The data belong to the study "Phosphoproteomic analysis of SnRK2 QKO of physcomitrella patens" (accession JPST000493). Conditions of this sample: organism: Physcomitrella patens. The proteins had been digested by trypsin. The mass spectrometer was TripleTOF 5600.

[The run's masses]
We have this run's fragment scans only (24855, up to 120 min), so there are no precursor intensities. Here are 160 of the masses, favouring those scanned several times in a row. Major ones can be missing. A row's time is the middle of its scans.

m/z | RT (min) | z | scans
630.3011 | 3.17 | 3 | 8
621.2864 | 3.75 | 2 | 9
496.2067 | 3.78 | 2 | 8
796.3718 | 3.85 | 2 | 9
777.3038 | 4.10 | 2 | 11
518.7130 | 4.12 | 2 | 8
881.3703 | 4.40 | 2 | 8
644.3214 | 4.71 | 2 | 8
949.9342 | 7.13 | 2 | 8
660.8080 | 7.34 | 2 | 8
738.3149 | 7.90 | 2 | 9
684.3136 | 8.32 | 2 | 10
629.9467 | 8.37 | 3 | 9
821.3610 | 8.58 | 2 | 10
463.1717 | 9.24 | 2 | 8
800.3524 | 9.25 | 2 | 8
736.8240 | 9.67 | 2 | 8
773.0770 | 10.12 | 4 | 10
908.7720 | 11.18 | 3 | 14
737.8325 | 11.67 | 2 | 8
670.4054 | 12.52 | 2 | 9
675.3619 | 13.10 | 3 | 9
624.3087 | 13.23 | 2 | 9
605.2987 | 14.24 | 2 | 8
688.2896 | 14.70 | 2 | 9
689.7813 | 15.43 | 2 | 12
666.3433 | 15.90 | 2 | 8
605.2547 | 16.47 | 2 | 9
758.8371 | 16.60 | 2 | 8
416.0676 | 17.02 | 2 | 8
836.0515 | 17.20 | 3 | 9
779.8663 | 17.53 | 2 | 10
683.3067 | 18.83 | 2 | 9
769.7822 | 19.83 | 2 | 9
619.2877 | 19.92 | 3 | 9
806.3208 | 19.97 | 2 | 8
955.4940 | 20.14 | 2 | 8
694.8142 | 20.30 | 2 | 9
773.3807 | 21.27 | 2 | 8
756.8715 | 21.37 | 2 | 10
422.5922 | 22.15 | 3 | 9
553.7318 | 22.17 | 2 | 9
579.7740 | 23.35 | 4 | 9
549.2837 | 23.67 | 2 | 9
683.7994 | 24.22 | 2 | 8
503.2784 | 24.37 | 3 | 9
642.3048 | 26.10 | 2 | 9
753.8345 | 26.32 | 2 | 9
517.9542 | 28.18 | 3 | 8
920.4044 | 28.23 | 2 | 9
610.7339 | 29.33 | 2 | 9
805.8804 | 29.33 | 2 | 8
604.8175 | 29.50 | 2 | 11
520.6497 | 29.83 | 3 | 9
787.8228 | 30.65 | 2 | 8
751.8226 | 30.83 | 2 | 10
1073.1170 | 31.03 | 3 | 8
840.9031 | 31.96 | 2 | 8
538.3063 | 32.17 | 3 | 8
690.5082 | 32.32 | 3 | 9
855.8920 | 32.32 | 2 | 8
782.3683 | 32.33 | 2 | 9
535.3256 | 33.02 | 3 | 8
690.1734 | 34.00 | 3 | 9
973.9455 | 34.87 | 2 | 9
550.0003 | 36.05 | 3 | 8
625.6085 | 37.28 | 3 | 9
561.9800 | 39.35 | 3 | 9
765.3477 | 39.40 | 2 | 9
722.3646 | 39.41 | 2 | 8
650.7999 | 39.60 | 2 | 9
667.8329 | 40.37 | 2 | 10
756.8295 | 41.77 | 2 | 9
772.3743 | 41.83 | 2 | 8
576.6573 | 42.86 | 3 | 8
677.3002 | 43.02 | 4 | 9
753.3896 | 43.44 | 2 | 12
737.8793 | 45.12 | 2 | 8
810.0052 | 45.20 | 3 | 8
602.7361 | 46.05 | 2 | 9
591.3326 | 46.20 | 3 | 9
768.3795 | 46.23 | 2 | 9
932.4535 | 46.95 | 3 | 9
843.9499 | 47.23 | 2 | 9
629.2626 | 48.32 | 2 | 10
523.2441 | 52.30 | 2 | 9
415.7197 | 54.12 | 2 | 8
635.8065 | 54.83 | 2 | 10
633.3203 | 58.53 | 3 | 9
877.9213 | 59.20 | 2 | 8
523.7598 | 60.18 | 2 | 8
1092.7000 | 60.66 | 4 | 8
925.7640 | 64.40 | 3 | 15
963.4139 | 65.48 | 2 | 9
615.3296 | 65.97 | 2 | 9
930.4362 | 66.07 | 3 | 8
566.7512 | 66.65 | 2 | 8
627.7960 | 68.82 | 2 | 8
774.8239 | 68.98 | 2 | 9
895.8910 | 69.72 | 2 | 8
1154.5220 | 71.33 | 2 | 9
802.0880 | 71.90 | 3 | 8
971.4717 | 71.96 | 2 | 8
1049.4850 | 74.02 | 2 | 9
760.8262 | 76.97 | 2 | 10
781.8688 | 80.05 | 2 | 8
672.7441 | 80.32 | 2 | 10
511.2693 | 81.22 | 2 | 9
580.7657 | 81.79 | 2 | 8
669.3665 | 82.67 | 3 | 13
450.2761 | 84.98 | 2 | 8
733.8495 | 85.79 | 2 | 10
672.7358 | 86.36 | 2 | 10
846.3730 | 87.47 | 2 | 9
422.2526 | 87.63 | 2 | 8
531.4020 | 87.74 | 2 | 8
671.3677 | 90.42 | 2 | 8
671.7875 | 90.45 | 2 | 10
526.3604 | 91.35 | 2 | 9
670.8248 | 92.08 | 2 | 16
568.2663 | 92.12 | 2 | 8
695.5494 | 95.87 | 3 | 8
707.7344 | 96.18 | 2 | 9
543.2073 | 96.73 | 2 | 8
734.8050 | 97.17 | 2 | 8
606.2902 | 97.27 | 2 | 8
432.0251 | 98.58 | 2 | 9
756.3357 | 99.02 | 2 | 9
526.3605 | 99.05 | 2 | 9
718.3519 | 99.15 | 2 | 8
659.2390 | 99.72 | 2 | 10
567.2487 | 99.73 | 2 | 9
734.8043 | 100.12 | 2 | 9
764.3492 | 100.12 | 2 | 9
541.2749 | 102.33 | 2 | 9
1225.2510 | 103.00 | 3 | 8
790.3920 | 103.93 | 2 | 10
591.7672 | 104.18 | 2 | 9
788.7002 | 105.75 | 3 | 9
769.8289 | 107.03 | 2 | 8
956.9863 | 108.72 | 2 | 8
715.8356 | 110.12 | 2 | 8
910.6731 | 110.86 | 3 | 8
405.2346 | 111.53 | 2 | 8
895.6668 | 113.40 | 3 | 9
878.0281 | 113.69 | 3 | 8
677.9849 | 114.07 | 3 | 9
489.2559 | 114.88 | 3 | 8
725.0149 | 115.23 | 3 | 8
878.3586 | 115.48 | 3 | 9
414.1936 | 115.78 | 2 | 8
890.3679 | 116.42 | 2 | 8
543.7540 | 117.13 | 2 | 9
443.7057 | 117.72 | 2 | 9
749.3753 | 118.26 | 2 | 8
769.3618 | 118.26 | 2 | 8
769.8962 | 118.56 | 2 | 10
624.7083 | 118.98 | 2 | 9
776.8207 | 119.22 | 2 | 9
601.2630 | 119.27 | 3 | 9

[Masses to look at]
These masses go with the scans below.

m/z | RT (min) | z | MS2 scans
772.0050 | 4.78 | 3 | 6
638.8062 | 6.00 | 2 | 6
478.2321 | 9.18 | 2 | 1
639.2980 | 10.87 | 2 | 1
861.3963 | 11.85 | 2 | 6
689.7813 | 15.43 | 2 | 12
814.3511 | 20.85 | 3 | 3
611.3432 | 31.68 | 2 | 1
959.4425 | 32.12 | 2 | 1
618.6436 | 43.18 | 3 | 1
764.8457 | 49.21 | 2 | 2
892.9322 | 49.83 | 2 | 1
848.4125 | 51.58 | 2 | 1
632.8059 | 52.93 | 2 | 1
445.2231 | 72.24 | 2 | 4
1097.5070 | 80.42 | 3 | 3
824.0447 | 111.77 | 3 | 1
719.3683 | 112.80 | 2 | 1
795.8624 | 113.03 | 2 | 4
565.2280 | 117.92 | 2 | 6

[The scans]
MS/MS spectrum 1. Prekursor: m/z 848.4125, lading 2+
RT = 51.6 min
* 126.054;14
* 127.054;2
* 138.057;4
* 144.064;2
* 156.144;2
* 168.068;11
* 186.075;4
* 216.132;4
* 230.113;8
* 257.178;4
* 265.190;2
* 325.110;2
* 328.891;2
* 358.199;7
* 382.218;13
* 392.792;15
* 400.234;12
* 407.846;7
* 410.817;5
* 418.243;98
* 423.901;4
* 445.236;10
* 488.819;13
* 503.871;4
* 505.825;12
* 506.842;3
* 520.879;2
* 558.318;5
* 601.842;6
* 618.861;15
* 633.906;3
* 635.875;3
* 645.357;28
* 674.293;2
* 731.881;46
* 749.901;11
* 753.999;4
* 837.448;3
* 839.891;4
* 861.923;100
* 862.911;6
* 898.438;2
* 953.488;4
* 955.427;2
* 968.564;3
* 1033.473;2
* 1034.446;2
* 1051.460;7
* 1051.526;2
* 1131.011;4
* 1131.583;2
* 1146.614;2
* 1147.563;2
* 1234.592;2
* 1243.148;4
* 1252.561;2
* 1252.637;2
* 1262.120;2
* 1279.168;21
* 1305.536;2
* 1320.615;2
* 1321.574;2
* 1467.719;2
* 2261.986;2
Explained peaks: 230.11 y2 +PN; 358.20 y3 +K; 445.24 y4 +S; 558.32 y5 +I; 645.36 y6 +S; 968.56 y9 +PLI; 1051.46 b10; 953.49 b10-H3PO4; 839.89 precursor-NH3 2+
Assignment: SSLGSES(ph)PLISISKPN
Confidence: 55%
Runners-up: something else (45%)

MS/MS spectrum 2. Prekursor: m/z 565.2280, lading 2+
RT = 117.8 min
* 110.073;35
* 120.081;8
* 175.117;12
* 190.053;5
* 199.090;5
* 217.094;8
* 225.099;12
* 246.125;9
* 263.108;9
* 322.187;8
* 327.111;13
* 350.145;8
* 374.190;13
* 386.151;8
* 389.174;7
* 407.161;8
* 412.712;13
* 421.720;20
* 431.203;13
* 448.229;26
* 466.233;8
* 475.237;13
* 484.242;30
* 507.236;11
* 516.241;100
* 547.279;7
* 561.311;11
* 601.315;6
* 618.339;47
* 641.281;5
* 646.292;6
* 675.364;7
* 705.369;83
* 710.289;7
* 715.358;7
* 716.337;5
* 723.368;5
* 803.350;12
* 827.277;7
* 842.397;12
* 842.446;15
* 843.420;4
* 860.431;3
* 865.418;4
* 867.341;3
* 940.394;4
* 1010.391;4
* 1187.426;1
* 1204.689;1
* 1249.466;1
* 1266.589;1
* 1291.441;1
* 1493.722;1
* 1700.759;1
Explained peaks: 175.12 y1 +R; 322.19 y2 +F; 803.35 y7; 940.39 y8 +H; 190.05 b1 +(ac)-M(ox); 327.11 b2 +H; 641.28 b6; 448.23 y4-H3PO4; 561.31 y5-H3PO4; 618.34 y6-H3PO4; 350.15 y6-NH3 2+; 705.37 y7-H3PO4; 421.72 y8-H3PO4 2+; 710.29 b7-H3PO4; 386.15 a3; 516.24 precursor-H3PO4 2+; 225.10 int HS; 110.07 imm H; 120.08 imm F
Assignment: (ac)-M(ox)HSGLGS(ph)FR
Confidence: 99%

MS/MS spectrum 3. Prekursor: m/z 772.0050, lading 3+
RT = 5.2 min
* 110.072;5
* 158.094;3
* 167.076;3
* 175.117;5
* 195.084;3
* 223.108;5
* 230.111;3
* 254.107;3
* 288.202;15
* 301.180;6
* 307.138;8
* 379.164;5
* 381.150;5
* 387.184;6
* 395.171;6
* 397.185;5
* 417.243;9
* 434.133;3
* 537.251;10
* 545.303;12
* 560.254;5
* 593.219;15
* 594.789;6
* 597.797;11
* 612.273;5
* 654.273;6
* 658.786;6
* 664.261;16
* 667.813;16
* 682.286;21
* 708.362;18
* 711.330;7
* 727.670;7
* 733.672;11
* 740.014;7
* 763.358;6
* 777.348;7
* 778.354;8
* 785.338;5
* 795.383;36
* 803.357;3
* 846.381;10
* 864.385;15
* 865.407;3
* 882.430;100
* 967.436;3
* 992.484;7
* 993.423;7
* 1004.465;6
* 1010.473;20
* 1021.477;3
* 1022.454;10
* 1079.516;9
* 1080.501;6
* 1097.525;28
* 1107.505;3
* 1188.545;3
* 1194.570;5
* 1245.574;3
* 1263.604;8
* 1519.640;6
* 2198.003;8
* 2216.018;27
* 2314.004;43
Explained peaks: 175.12 y1 +R; 288.20 y2 +L; 417.24 y3 +E; 545.30 y4 +Q; 708.36 y5 +Y; 882.43 y7 +SS; 1010.47 y8 +Q; 1097.53 y9 +S; 1194.57 y10 +P; 597.80 y10 2+; 1519.64 y13 +SAS(ph); 682.29 b7; 158.09 y1-NH3; 865.41 y7-NH3; 992.48 y8-H2O; 1079.52 y9-H2O; 1080.50 y9-NH3; 1263.60 y11-H3PO4; 664.26 b7-H2O; 777.35 b8-H2O; 864.39 b9-H2O; 1022.45 b11-H3PO4; 560.25 b12-H3PO4 2+; 667.81 b14-H3PO4 2+; 711.33 b15-H3PO4 2+; 1021.48 b20-H3PO4 2+; 2314.00 precursor; 381.15 int GHAD; 387.18 int DAIS; 110.07 imm H
Assignment: ETGHADAISAS(ph)PSQSSYQELR
Confidence: 95%

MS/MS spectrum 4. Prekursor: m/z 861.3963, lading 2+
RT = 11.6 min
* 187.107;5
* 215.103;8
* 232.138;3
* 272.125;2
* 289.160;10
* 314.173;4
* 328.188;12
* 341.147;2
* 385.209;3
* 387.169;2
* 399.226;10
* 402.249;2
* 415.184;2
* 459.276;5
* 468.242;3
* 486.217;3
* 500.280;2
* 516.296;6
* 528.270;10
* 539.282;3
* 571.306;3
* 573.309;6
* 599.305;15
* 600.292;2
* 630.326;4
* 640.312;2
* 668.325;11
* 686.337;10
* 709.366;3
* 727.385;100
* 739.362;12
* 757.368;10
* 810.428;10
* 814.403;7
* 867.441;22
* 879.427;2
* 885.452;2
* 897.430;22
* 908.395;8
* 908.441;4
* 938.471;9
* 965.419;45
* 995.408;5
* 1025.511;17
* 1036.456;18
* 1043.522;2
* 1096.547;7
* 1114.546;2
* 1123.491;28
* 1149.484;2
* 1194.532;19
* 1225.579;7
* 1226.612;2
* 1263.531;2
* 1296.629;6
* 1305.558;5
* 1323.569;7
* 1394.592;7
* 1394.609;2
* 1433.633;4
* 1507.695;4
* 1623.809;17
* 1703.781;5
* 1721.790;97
Explained peaks: 232.14 y2 +GR; 289.16 y3 +G; 402.25 y4 +L; 459.28 y5 +G; 516.30 y6 +G; 573.31 y7 +G; 630.33 y8 +G; 727.39 y9 +P; 908.40 y10 +T(ph); 965.42 y11 +G; 1036.46 y12 +A; 1123.49 y13 +S; 1194.53 y14 +A; 1323.57 y15 +E; 1394.61 y16 +A; 1507.70 y17 +I; 215.10 b2 +DV; 328.19 b3 +I; 399.23 b4 +A; 528.27 b5 +E; 599.31 b6 +A; 686.34 b7 +S; 757.37 b8 +A; 814.40 b9 +G; 995.41 b10 +T(ph); 1149.48 b12 +PG; 1263.53 b14 +GG; 1433.63 b16 +GL; 810.43 y10-H3PO4; 867.44 y11-H3PO4; 938.47 y12-H3PO4; 1025.51 y13-H3PO4; 1096.55 y14-H3PO4; 1225.58 y15-H3PO4; 1305.56 y15-H2O; 1296.63 y16-H3PO4; 668.33 b7-H2O; 739.36 b8-H2O; 897.43 b10-H3PO4; 187.11 a2; 571.31 a6; 1721.79 precursor; 272.13 int AEA; 314.17 int IAE; 385.21 int IAEA
Assignment: DVIAEASAGT(ph)PGGGGLGGR
Confidence: 99%

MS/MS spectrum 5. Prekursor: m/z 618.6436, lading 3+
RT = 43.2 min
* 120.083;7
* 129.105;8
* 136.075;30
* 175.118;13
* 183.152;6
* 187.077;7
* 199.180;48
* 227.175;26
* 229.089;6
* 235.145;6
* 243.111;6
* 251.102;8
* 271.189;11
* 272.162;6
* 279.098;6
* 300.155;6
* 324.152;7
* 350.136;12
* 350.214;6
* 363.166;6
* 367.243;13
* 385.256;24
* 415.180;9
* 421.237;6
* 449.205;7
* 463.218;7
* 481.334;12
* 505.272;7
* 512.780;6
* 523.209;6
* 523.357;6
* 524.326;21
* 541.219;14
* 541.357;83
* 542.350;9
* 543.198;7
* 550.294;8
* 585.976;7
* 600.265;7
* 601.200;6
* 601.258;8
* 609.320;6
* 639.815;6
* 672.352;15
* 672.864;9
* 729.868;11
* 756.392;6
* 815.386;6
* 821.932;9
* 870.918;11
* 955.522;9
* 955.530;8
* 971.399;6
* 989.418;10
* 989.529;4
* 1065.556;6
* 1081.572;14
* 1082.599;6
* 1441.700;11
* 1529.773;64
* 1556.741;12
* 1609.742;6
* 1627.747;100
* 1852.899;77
Explained peaks: 175.12 y1 +R; 541.36 y4 +PLR; 955.53 y8; 639.82 y11 2+ +VGS(ph); 1627.75 y14 +ADY; 870.92 y15 2+ +I; 227.18 b2 +II; 524.33 y4-NH3; 512.78 y9-H3PO4 2+; 1081.57 y10-H3PO4; 672.35 y12-H3PO4 2+; 729.87 y13-H3PO4 2+; 1529.77 y14-H3PO4; 1609.74 y14-H2O; 821.93 y15-H3PO4 2+; 199.18 a2; 251.10 int DY-CO; 279.10 int DY; 300.16 int IAD; 350.14 int ADY; 367.24 int PLR; 415.18 int PTTD; 449.21 int ADYV; 463.22 int IADY; 136.08 imm Y
Assignment: IIADYVGS(ph)PTTDPLRR
Confidence: 95%

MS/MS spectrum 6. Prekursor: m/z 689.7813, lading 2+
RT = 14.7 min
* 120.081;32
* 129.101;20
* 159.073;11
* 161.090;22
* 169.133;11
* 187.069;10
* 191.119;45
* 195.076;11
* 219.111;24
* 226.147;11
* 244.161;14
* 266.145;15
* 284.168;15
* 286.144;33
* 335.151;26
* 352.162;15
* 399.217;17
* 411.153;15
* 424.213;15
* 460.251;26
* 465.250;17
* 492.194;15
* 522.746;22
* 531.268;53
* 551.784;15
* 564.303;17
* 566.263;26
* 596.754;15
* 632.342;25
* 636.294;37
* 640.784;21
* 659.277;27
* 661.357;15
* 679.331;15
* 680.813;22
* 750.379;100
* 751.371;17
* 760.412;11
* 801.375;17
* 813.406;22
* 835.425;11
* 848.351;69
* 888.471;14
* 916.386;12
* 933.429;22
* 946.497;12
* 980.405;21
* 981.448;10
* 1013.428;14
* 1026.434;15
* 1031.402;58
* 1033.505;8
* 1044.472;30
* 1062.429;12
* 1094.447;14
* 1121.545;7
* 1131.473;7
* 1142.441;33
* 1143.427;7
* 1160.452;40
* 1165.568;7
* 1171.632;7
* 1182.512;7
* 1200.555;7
Explained peaks: 659.28 y5; 916.39 y8 +DAA; 1031.40 y9 +D; 1160.45 y10 +E; 219.11 b2 +AF; 129.10 y1-H2O; 460.25 y4-H3PO4; 632.34 y6-H3PO4; 933.43 y9-H3PO4; 1142.44 y10-H2O; 1143.43 y10-NH3; 191.12 a2; 640.78 precursor-H3PO4 2+; 120.08 imm F
Assignment: AFEDDAATFS(ph)PK
Confidence: 98%

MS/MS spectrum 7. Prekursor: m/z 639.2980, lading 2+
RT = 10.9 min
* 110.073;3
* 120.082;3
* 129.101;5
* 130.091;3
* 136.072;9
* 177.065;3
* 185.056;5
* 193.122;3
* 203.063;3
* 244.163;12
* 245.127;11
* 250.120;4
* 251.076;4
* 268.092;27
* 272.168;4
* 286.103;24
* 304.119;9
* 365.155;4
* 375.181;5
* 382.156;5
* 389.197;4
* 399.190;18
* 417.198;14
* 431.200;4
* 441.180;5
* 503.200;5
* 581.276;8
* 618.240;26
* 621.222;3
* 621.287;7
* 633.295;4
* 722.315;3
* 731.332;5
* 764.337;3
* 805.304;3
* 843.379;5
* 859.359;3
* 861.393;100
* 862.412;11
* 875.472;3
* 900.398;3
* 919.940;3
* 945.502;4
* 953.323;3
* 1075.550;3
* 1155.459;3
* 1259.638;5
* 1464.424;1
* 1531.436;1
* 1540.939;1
Explained peaks: 244.16 y2 +PK; 764.34 y6; 861.39 y7 +P; 431.20 y7 2+; 1075.55 y9 +TI; 203.06 b2 +DS; 304.12 b3 +T; 417.20 b4 +I; 129.10 y1-H2O; 843.38 y7-H2O; 185.06 b2-H2O; 286.10 b3-H2O; 399.19 b4-H2O; 245.13 int PF; 618.24 int PFEEN(deam); 120.08 imm F
Assignment: DSTIPFEEN(deam)PK
Confidence: 90%

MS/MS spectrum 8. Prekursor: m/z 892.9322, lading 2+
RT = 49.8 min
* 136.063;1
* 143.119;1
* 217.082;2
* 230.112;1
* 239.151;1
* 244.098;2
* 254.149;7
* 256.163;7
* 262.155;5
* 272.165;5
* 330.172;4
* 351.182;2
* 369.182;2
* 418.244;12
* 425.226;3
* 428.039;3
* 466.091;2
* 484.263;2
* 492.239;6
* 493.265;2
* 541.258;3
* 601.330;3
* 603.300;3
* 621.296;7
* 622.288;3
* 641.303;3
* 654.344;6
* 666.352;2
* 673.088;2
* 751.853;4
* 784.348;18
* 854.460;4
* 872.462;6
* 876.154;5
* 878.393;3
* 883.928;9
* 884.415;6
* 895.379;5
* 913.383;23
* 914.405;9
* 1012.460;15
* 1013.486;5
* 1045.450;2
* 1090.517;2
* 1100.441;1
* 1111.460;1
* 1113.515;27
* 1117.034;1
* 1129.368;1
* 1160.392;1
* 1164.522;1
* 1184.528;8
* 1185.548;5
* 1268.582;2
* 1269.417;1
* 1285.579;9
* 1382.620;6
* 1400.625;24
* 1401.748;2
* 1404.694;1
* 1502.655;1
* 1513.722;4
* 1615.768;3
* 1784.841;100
Explained peaks: 262.16 y2 +SR; 492.24 y4 +TE; 621.30 y5 +E; 784.35 y6 +Y; 913.38 y7 +E; 1012.46 y8 +V; 1113.52 y9 +T; 1184.53 y10 +A; 1285.58 y11 +T; 1400.63 y12 +N(deam); 1513.72 y13 +I; 272.17 b3 +GIT; 601.33 b6 +IN(deam)T; 872.46 b9 +ATV; 895.38 y7-H2O; 1268.58 y11-NH3; 1382.62 y12-H2O; 254.15 b3-H2O; 654.34 b7-H2O; 854.46 b9-H2O; 143.12 a2; 883.93 precursor-H2O 2+; 884.42 precursor-NH3 2+; 217.08 int N(deam)T
Assignment: GITIN(deam)TATVEYETESR
Confidence: 99%

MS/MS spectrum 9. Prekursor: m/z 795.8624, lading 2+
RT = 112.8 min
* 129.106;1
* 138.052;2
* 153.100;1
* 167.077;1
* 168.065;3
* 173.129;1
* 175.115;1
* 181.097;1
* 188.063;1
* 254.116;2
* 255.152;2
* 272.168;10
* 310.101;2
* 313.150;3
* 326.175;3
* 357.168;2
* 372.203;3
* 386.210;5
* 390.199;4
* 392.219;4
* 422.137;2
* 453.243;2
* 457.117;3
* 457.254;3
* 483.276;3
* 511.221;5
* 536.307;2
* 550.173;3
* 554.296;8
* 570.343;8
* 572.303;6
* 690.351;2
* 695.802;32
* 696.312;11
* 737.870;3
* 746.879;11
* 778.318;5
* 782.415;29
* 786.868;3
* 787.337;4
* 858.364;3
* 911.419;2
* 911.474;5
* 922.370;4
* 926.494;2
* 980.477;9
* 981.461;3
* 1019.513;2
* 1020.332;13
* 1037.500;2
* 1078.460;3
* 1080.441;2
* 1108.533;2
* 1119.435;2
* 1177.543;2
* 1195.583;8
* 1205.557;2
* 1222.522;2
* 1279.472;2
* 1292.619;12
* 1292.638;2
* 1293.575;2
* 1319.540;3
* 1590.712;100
Explained peaks: 272.17 y2 +PR; 386.21 y3 +N; 457.25 y4 +A; 570.34 y5 +L; 782.42 y7 +PD; 911.47 y8 +E; 1078.46 y9 +S(ph); 695.80 y12 2+ +PSQ; 1319.54 b12; 980.48 y9-H3PO4; 1108.53 y10-H3PO4; 1195.58 y11-H3PO4; 1292.62 y12-H3PO4; 173.13 a2; 746.88 precursor-H3PO4 2+; 786.87 precursor-H2O 2+; 787.34 precursor-NH3 2+; 1590.71 precursor; 313.15 int PSQ
Assignment: LSPSQS(ph)EPDLANPR
Confidence: 95%

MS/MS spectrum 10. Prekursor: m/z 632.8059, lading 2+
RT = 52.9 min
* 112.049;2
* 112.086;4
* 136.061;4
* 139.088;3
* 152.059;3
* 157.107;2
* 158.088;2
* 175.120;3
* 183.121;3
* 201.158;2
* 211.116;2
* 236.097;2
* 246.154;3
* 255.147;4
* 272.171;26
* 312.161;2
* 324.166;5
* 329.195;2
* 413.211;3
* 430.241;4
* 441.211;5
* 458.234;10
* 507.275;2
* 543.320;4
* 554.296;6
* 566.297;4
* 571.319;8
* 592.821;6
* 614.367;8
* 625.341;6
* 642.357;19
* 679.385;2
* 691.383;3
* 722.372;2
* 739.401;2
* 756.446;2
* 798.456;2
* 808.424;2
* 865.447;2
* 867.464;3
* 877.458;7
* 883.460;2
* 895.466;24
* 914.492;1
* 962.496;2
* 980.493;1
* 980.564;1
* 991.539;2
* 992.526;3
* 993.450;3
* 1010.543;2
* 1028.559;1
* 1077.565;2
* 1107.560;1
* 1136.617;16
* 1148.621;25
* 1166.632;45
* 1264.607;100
Explained peaks: 175.12 y1 +R; 272.17 y2 +P; 329.20 b3 +RAT; 458.23 b4 +E; 571.32 b5 +L; 642.36 b6 +A; 739.40 b7 +P; 993.45 b9 +SS(ph); 157.11 y1-H2O; 255.15 y2-NH3; 1010.54 y10-H3PO4; 211.12 b2-NH3; 312.16 b3-NH3; 441.21 b4-NH3; 554.30 b5-NH3; 625.34 b6-NH3; 722.37 b7-NH3; 808.42 b8-H2O; 895.47 b9-H3PO4; 992.53 b10-H3PO4; 430.24 a4; 1264.61 precursor; 112.09 imm R-NH3
Assignment: RATELAPSS(ph)PR
Confidence: 85%
Runners-up: RATELAPS(ph)SPR (15%)
Positional isomers that this scan does not fully resolve.

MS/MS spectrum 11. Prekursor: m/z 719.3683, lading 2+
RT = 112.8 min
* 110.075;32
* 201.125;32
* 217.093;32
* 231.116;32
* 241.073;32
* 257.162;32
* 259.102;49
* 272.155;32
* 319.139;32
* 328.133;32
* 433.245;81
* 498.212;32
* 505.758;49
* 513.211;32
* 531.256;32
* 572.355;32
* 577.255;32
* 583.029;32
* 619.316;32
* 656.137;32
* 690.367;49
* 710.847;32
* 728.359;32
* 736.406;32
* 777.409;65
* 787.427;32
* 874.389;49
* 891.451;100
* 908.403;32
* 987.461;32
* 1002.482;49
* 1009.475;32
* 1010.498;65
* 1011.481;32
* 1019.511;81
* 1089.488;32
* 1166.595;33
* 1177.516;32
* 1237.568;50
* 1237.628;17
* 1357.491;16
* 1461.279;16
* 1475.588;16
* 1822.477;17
Explained peaks: 433.25 y4; 690.37 y7 +GSI; 777.41 y8 +S; 891.45 y9 +N; 1019.51 y10 +Q; 1166.60 y11 +F; 1237.63 y12 +A; 619.32 y12 2+; 201.13 b2 +SI; 272.16 b3 +A; 257.16 y2-H2O; 1002.48 y10-NH3; 874.39 b9-H2O; 710.85 precursor-NH3 2+
Assignment: SIAFQNSGSISAQK
Confidence: 99%

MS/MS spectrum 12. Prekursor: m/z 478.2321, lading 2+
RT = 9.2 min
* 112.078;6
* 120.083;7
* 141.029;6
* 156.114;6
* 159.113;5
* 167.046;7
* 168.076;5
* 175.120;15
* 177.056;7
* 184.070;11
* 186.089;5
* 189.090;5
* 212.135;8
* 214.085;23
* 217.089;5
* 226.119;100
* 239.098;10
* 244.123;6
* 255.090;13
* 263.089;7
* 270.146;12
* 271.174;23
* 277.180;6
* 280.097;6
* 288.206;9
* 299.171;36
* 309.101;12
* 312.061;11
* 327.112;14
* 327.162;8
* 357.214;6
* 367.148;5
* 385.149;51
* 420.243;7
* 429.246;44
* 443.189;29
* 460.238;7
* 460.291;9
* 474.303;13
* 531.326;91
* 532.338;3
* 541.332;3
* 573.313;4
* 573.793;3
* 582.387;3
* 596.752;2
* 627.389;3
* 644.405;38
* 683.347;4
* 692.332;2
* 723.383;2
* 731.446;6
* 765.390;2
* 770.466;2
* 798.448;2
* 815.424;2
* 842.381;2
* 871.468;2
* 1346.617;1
Explained peaks: 175.12 y1 +R; 288.21 y2 +L; 474.30 y4 +SV; 531.33 y5 +G; 644.41 y6 +L; 731.45 y7 +S; 312.06 b3 +S(ph)GS; 271.17 y2-NH3; 627.39 y6-NH3; 357.21 y7-H2O 2+; 770.47 y8-H2O; 214.09 b3-H3PO4; 327.16 b4-H3PO4; 429.25 precursor-H3PO4 2+
Assignment: S(ph)GSLGSVLR
Confidence: 90%
Runners-up: SGS(ph)LGSVLR (5%)
Positional isomers that this scan does not fully resolve.

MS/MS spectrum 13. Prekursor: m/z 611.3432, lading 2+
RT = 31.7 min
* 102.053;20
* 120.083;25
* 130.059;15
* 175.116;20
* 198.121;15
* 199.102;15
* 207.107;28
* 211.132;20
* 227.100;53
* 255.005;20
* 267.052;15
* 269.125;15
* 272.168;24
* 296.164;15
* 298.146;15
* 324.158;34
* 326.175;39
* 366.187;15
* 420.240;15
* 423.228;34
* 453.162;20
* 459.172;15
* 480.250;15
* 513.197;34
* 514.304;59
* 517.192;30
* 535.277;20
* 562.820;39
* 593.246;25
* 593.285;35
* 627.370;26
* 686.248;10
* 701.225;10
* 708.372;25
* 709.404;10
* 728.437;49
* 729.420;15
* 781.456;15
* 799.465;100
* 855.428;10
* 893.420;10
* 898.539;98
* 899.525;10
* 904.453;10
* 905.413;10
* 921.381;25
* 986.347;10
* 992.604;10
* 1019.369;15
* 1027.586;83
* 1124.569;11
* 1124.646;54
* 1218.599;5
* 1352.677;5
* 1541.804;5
Explained peaks: 175.12 y1 +R; 514.30 y4 +PLE; 627.37 y5 +L; 728.44 y6 +T; 799.47 y7 +A; 898.54 y8 +V; 1027.59 y9 +E; 1124.65 y10 +P; 562.82 y10 2+; 324.16 b3 +PPE; 423.23 b4 +V; 781.46 y7-H2O; 296.16 a3; 326.18 int PEV
Assignment: PPEVATLPLER
Confidence: 99%

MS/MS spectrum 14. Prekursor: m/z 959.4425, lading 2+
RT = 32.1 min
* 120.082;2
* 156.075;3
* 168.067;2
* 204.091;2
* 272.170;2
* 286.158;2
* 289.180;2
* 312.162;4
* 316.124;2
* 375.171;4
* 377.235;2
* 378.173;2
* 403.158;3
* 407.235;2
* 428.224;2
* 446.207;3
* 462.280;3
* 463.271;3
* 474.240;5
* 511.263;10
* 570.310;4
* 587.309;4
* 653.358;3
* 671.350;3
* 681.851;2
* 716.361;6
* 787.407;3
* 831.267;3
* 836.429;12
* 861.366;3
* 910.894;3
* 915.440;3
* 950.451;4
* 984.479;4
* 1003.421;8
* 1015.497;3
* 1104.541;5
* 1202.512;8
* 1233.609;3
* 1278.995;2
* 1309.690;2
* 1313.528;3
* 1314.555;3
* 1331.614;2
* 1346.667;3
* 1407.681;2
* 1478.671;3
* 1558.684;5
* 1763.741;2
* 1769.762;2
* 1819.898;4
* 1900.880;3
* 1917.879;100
Explained peaks: 156.08 y1 +H; 312.16 y3 +GV; 511.26 y5 +AQ; 836.43 y8 +PDI; 1003.42 y9 +S(ph); 1202.51 y11 +AQ; 1558.68 y14 +NLE; 474.24 b4; 716.36 b6 +LE; 787.41 b7 +A; 1478.67 b13; 1104.54 y11-H3PO4; 1233.61 y12-H3PO4; 1313.53 y12-H2O; 1314.56 y12-NH3; 1346.67 y13-H3PO4; 984.48 b9-H3PO4; 950.45 precursor-H2O 2+; 1917.88 precursor; 375.17 int LM(ox)N
Assignment: VLM(ox)NLEAQS(ph)PDIAQGVH
Confidence: 99%

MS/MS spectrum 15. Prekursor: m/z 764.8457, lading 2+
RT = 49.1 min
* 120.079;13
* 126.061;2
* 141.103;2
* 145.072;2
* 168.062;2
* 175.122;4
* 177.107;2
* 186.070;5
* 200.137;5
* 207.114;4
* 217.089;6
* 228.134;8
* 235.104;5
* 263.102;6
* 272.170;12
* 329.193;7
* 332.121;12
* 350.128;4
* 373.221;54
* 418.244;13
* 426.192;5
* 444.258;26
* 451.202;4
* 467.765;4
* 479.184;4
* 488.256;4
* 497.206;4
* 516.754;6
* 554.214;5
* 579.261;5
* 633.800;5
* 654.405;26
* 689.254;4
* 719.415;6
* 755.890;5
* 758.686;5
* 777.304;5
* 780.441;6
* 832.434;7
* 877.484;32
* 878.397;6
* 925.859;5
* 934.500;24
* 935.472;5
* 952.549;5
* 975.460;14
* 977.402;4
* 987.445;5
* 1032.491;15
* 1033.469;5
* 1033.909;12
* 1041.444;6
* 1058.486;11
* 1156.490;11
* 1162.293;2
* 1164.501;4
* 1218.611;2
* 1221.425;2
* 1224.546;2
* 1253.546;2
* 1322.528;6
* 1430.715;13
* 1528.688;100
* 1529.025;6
Explained peaks: 175.12 y1 +R; 373.22 y3 +PT; 444.26 y4 +A; 654.41 y6 +PL; 878.40 y8 +GS(ph); 975.46 y9 +P; 1032.49 y10 +G; 516.75 y10 2+; 633.80 y12 2+ +SF; 263.10 b2 +FD; 350.13 b3 +S; 497.21 b4 +F; 554.21 b5 +G; 1156.49 b11; 1253.55 b12 +P; 780.44 y8-H3PO4; 877.48 y9-H3PO4; 934.50 y10-H3PO4; 467.77 y10-H3PO4 2+; 332.12 b3-H2O; 479.18 b4-H2O; 987.45 b10-H3PO4; 1058.49 b11-H3PO4; 235.10 a2; 1528.69 precursor; 120.08 imm F
Assignment: FDSFGPGS(ph)PLAPTR
Confidence: 99%

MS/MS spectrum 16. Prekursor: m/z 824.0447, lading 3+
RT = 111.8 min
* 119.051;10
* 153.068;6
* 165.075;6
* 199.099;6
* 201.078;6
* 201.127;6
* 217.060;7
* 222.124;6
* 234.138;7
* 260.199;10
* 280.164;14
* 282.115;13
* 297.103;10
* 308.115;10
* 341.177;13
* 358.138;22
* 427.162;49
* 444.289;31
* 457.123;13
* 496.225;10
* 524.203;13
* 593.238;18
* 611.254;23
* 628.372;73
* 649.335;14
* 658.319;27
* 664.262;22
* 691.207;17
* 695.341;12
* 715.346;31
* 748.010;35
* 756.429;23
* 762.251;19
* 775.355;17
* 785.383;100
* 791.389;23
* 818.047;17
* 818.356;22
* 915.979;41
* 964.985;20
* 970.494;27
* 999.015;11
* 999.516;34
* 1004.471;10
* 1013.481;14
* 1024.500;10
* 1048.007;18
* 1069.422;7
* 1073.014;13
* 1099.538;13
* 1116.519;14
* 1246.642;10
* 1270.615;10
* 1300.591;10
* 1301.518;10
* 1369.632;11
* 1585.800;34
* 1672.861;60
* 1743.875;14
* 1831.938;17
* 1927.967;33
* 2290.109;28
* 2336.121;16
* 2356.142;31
Explained peaks: 260.20 y2 +LK; 444.29 y4 +PS; 628.37 y6 +PS; 756.43 y7 +Q; 1585.80 y15; 1672.86 y16 +S; 1743.88 y17 +A; 915.98 y18 2+ +S; 1927.97 y19 +P; 1048.01 y20 2+ +S(ph); 748.01 y21 3+ +M(ox); 999.02 y20-H3PO4 2+; 358.14 b3-H2O; 1013.48 b20-H3PO4 2+; 201.13 a2; 791.39 precursor-H3PO4 3+; 818.05 precursor-H2O 3+; 818.36 precursor-NH3 3+
Assignment: EVM(ox)S(ph)PSASGSEGRETIQPSPSLK
Confidence: 85%
Runners-up: EVM(ox)SPS(ph)ASGSEGRETIQPSPSLK (5%)
Positional isomers that this scan does not fully resolve.

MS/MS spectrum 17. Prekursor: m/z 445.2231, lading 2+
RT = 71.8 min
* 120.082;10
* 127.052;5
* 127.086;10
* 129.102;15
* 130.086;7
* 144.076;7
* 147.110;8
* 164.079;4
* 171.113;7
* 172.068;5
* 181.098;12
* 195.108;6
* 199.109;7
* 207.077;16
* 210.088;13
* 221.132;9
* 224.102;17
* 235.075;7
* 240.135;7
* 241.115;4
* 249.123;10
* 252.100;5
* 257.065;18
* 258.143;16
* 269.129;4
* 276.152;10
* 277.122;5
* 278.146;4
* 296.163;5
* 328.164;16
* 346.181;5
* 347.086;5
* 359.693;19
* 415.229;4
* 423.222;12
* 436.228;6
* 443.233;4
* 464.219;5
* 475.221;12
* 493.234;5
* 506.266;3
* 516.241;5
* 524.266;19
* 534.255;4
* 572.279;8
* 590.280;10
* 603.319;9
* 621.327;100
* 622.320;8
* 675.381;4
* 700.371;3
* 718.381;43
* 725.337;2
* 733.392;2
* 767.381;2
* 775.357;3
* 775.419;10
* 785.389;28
Explained peaks: 147.11 y1 +K; 276.15 y2 +E; 423.22 y3 +F; 524.27 y4 +T; 621.33 y5 +P; 718.38 y6 +P; 359.69 y6 2+; 172.07 b2 +NG; 269.13 b3 +P; 129.10 y1-H2O; 130.09 y1-NH3; 258.14 y2-H2O; 506.27 y4-H2O; 603.32 y5-H2O; 700.37 y6-H2O; 252.10 b3-NH3; 725.34 b7-H2O; 144.08 a2; 249.12 int TF; 120.08 imm F
Assignment: NGPPTFEK
Confidence: 99%

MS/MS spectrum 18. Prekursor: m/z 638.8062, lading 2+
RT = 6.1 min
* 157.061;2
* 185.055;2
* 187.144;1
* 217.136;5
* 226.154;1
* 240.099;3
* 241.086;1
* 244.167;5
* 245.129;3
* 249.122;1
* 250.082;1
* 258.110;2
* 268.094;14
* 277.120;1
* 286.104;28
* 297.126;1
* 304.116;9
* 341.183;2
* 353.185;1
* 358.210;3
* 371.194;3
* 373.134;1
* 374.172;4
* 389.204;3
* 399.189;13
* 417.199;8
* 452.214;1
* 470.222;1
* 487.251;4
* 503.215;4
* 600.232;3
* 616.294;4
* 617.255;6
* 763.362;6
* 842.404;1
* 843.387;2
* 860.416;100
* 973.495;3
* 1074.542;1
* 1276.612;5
Against scan 7, the neutral mass is about 0.98 Da lighter. Shared peaks include that scan's b3, b4 and y2. Moved by the same mass: that scan's y6 to 763.36, y7 to 860.42, y9 to 1074.54.
Explained peaks: 244.17 y2 +PK; 358.21 y3 +N; 487.25 y4 +E; 616.29 y5 +E; 763.36 y6 +F; 860.42 y7 +P; 973.50 y8 +I; 1074.54 y9 +T; 304.12 b3 +DST; 417.20 b4 +I; 226.15 y2-H2O; 341.18 y3-NH3; 470.22 y4-NH3; 842.40 y7-H2O; 843.39 y7-NH3; 185.06 b2-H2O; 286.10 b3-H2O; 399.19 b4-H2O; 389.20 a4; 1276.61 precursor; 217.14 int PF-CO; 245.13 int PF; 249.12 int FE-CO; 277.12 int FE; 373.13 int EEN; 374.17 int PFE; 503.22 int PFEE; 617.26 int PFEEN
Assignment: DSTIPFEENPK
Confidence: 99%

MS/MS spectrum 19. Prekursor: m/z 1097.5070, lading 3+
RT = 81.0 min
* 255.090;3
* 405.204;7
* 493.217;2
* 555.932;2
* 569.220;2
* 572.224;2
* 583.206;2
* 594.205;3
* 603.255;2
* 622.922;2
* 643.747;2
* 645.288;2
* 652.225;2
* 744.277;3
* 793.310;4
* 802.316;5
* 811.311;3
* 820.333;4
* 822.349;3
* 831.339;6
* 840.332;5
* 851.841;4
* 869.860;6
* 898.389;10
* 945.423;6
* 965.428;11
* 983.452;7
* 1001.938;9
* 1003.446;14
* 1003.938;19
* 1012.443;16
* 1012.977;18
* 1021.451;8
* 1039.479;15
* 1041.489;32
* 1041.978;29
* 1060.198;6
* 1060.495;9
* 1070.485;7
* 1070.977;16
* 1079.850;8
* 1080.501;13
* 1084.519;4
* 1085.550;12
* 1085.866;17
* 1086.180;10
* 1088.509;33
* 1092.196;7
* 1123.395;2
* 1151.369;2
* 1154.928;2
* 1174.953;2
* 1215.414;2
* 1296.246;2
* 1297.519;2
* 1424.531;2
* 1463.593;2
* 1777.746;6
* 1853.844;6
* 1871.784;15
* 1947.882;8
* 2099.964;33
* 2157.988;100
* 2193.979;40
Explained peaks: nothing assigned
Assignment: none found

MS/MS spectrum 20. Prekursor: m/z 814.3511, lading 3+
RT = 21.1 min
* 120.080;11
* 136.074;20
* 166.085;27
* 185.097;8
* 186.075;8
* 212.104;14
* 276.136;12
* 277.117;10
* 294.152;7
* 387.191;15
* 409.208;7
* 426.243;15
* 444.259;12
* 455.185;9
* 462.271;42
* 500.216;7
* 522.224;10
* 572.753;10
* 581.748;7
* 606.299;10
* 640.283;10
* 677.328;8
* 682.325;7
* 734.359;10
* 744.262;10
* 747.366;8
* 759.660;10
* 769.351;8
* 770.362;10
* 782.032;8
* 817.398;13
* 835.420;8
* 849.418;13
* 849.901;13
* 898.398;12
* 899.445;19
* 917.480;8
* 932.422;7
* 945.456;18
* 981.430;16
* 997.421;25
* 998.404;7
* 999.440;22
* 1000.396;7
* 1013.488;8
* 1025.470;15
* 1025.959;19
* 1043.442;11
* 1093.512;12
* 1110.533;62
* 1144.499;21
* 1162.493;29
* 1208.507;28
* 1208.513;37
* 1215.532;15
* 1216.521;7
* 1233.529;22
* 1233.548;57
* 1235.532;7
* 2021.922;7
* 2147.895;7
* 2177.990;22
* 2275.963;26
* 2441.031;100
Explained peaks: 166.09 y1 +F; 744.26 y6; 997.42 y8 +PR; 1208.51 y10 +PN; 640.28 y11 2+ +A; 682.33 b7; 769.35 b8 +S; 898.40 b9 +E; 999.44 b10 +T; 500.22 b10 2+; 1162.49 b11 +Y; 581.75 b11 2+; 1233.53 b12 +A; 2147.90 b20; 2275.96 b21 +Q; 276.14 y2-H2O; 277.12 y2-NH3; 899.45 y8-H3PO4; 1013.49 y9-H3PO4; 1110.53 y10-H3PO4; 981.43 b10-H2O; 1144.50 b11-H2O; 572.75 b11-H2O 2+; 1215.53 b12-H2O; 1025.47 b20-H3PO4 2+; 2177.99 b21-H3PO4; 2441.03 precursor; 212.10 int PN; 387.19 int GDLT; 455.19 int THSE; 120.08 imm F; 136.07 imm Y
Assignment: GGDLTTHSETYAPNPRPDS(ph)AQF
Confidence: 99%

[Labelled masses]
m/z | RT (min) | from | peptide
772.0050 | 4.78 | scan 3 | ETGHADAISAS(ph)PSQSSYQELR
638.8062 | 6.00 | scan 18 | DSTIPFEENPK
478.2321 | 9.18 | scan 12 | S(ph)GSLGSVLR (site uncertain)
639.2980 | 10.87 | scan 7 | DSTIPFEEN(deam)PK
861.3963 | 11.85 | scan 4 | DVIAEASAGT(ph)PGGGGLGGR
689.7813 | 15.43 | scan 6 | AFEDDAATFS(ph)PK
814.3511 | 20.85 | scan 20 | GGDLTTHSETYAPNPRPDS(ph)AQF
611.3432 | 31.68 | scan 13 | PPEVATLPLER
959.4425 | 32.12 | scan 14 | VLM(ox)NLEAQS(ph)PDIAQGVH
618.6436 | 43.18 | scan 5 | IIADYVGS(ph)PTTDPLRR
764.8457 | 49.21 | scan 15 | FDSFGPGS(ph)PLAPTR
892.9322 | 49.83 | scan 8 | GITIN(deam)TATVEYETESR
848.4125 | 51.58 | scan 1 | SSLGSES(ph)PLISISKPN (uncertain)
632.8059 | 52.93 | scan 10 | RATELAPSS(ph)PR (site uncertain)
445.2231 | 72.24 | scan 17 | NGPPTFEK
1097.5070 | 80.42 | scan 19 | no label
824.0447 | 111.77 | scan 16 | EVM(ox)S(ph)PSASGSEGRETIQPSPSLK (site uncertain)
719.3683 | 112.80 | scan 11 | SIAFQNSGSISAQK
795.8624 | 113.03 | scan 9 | LSPSQS(ph)EPDLANPR
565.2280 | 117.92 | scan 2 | (ac)-M(ox)HSGLGS(ph)FR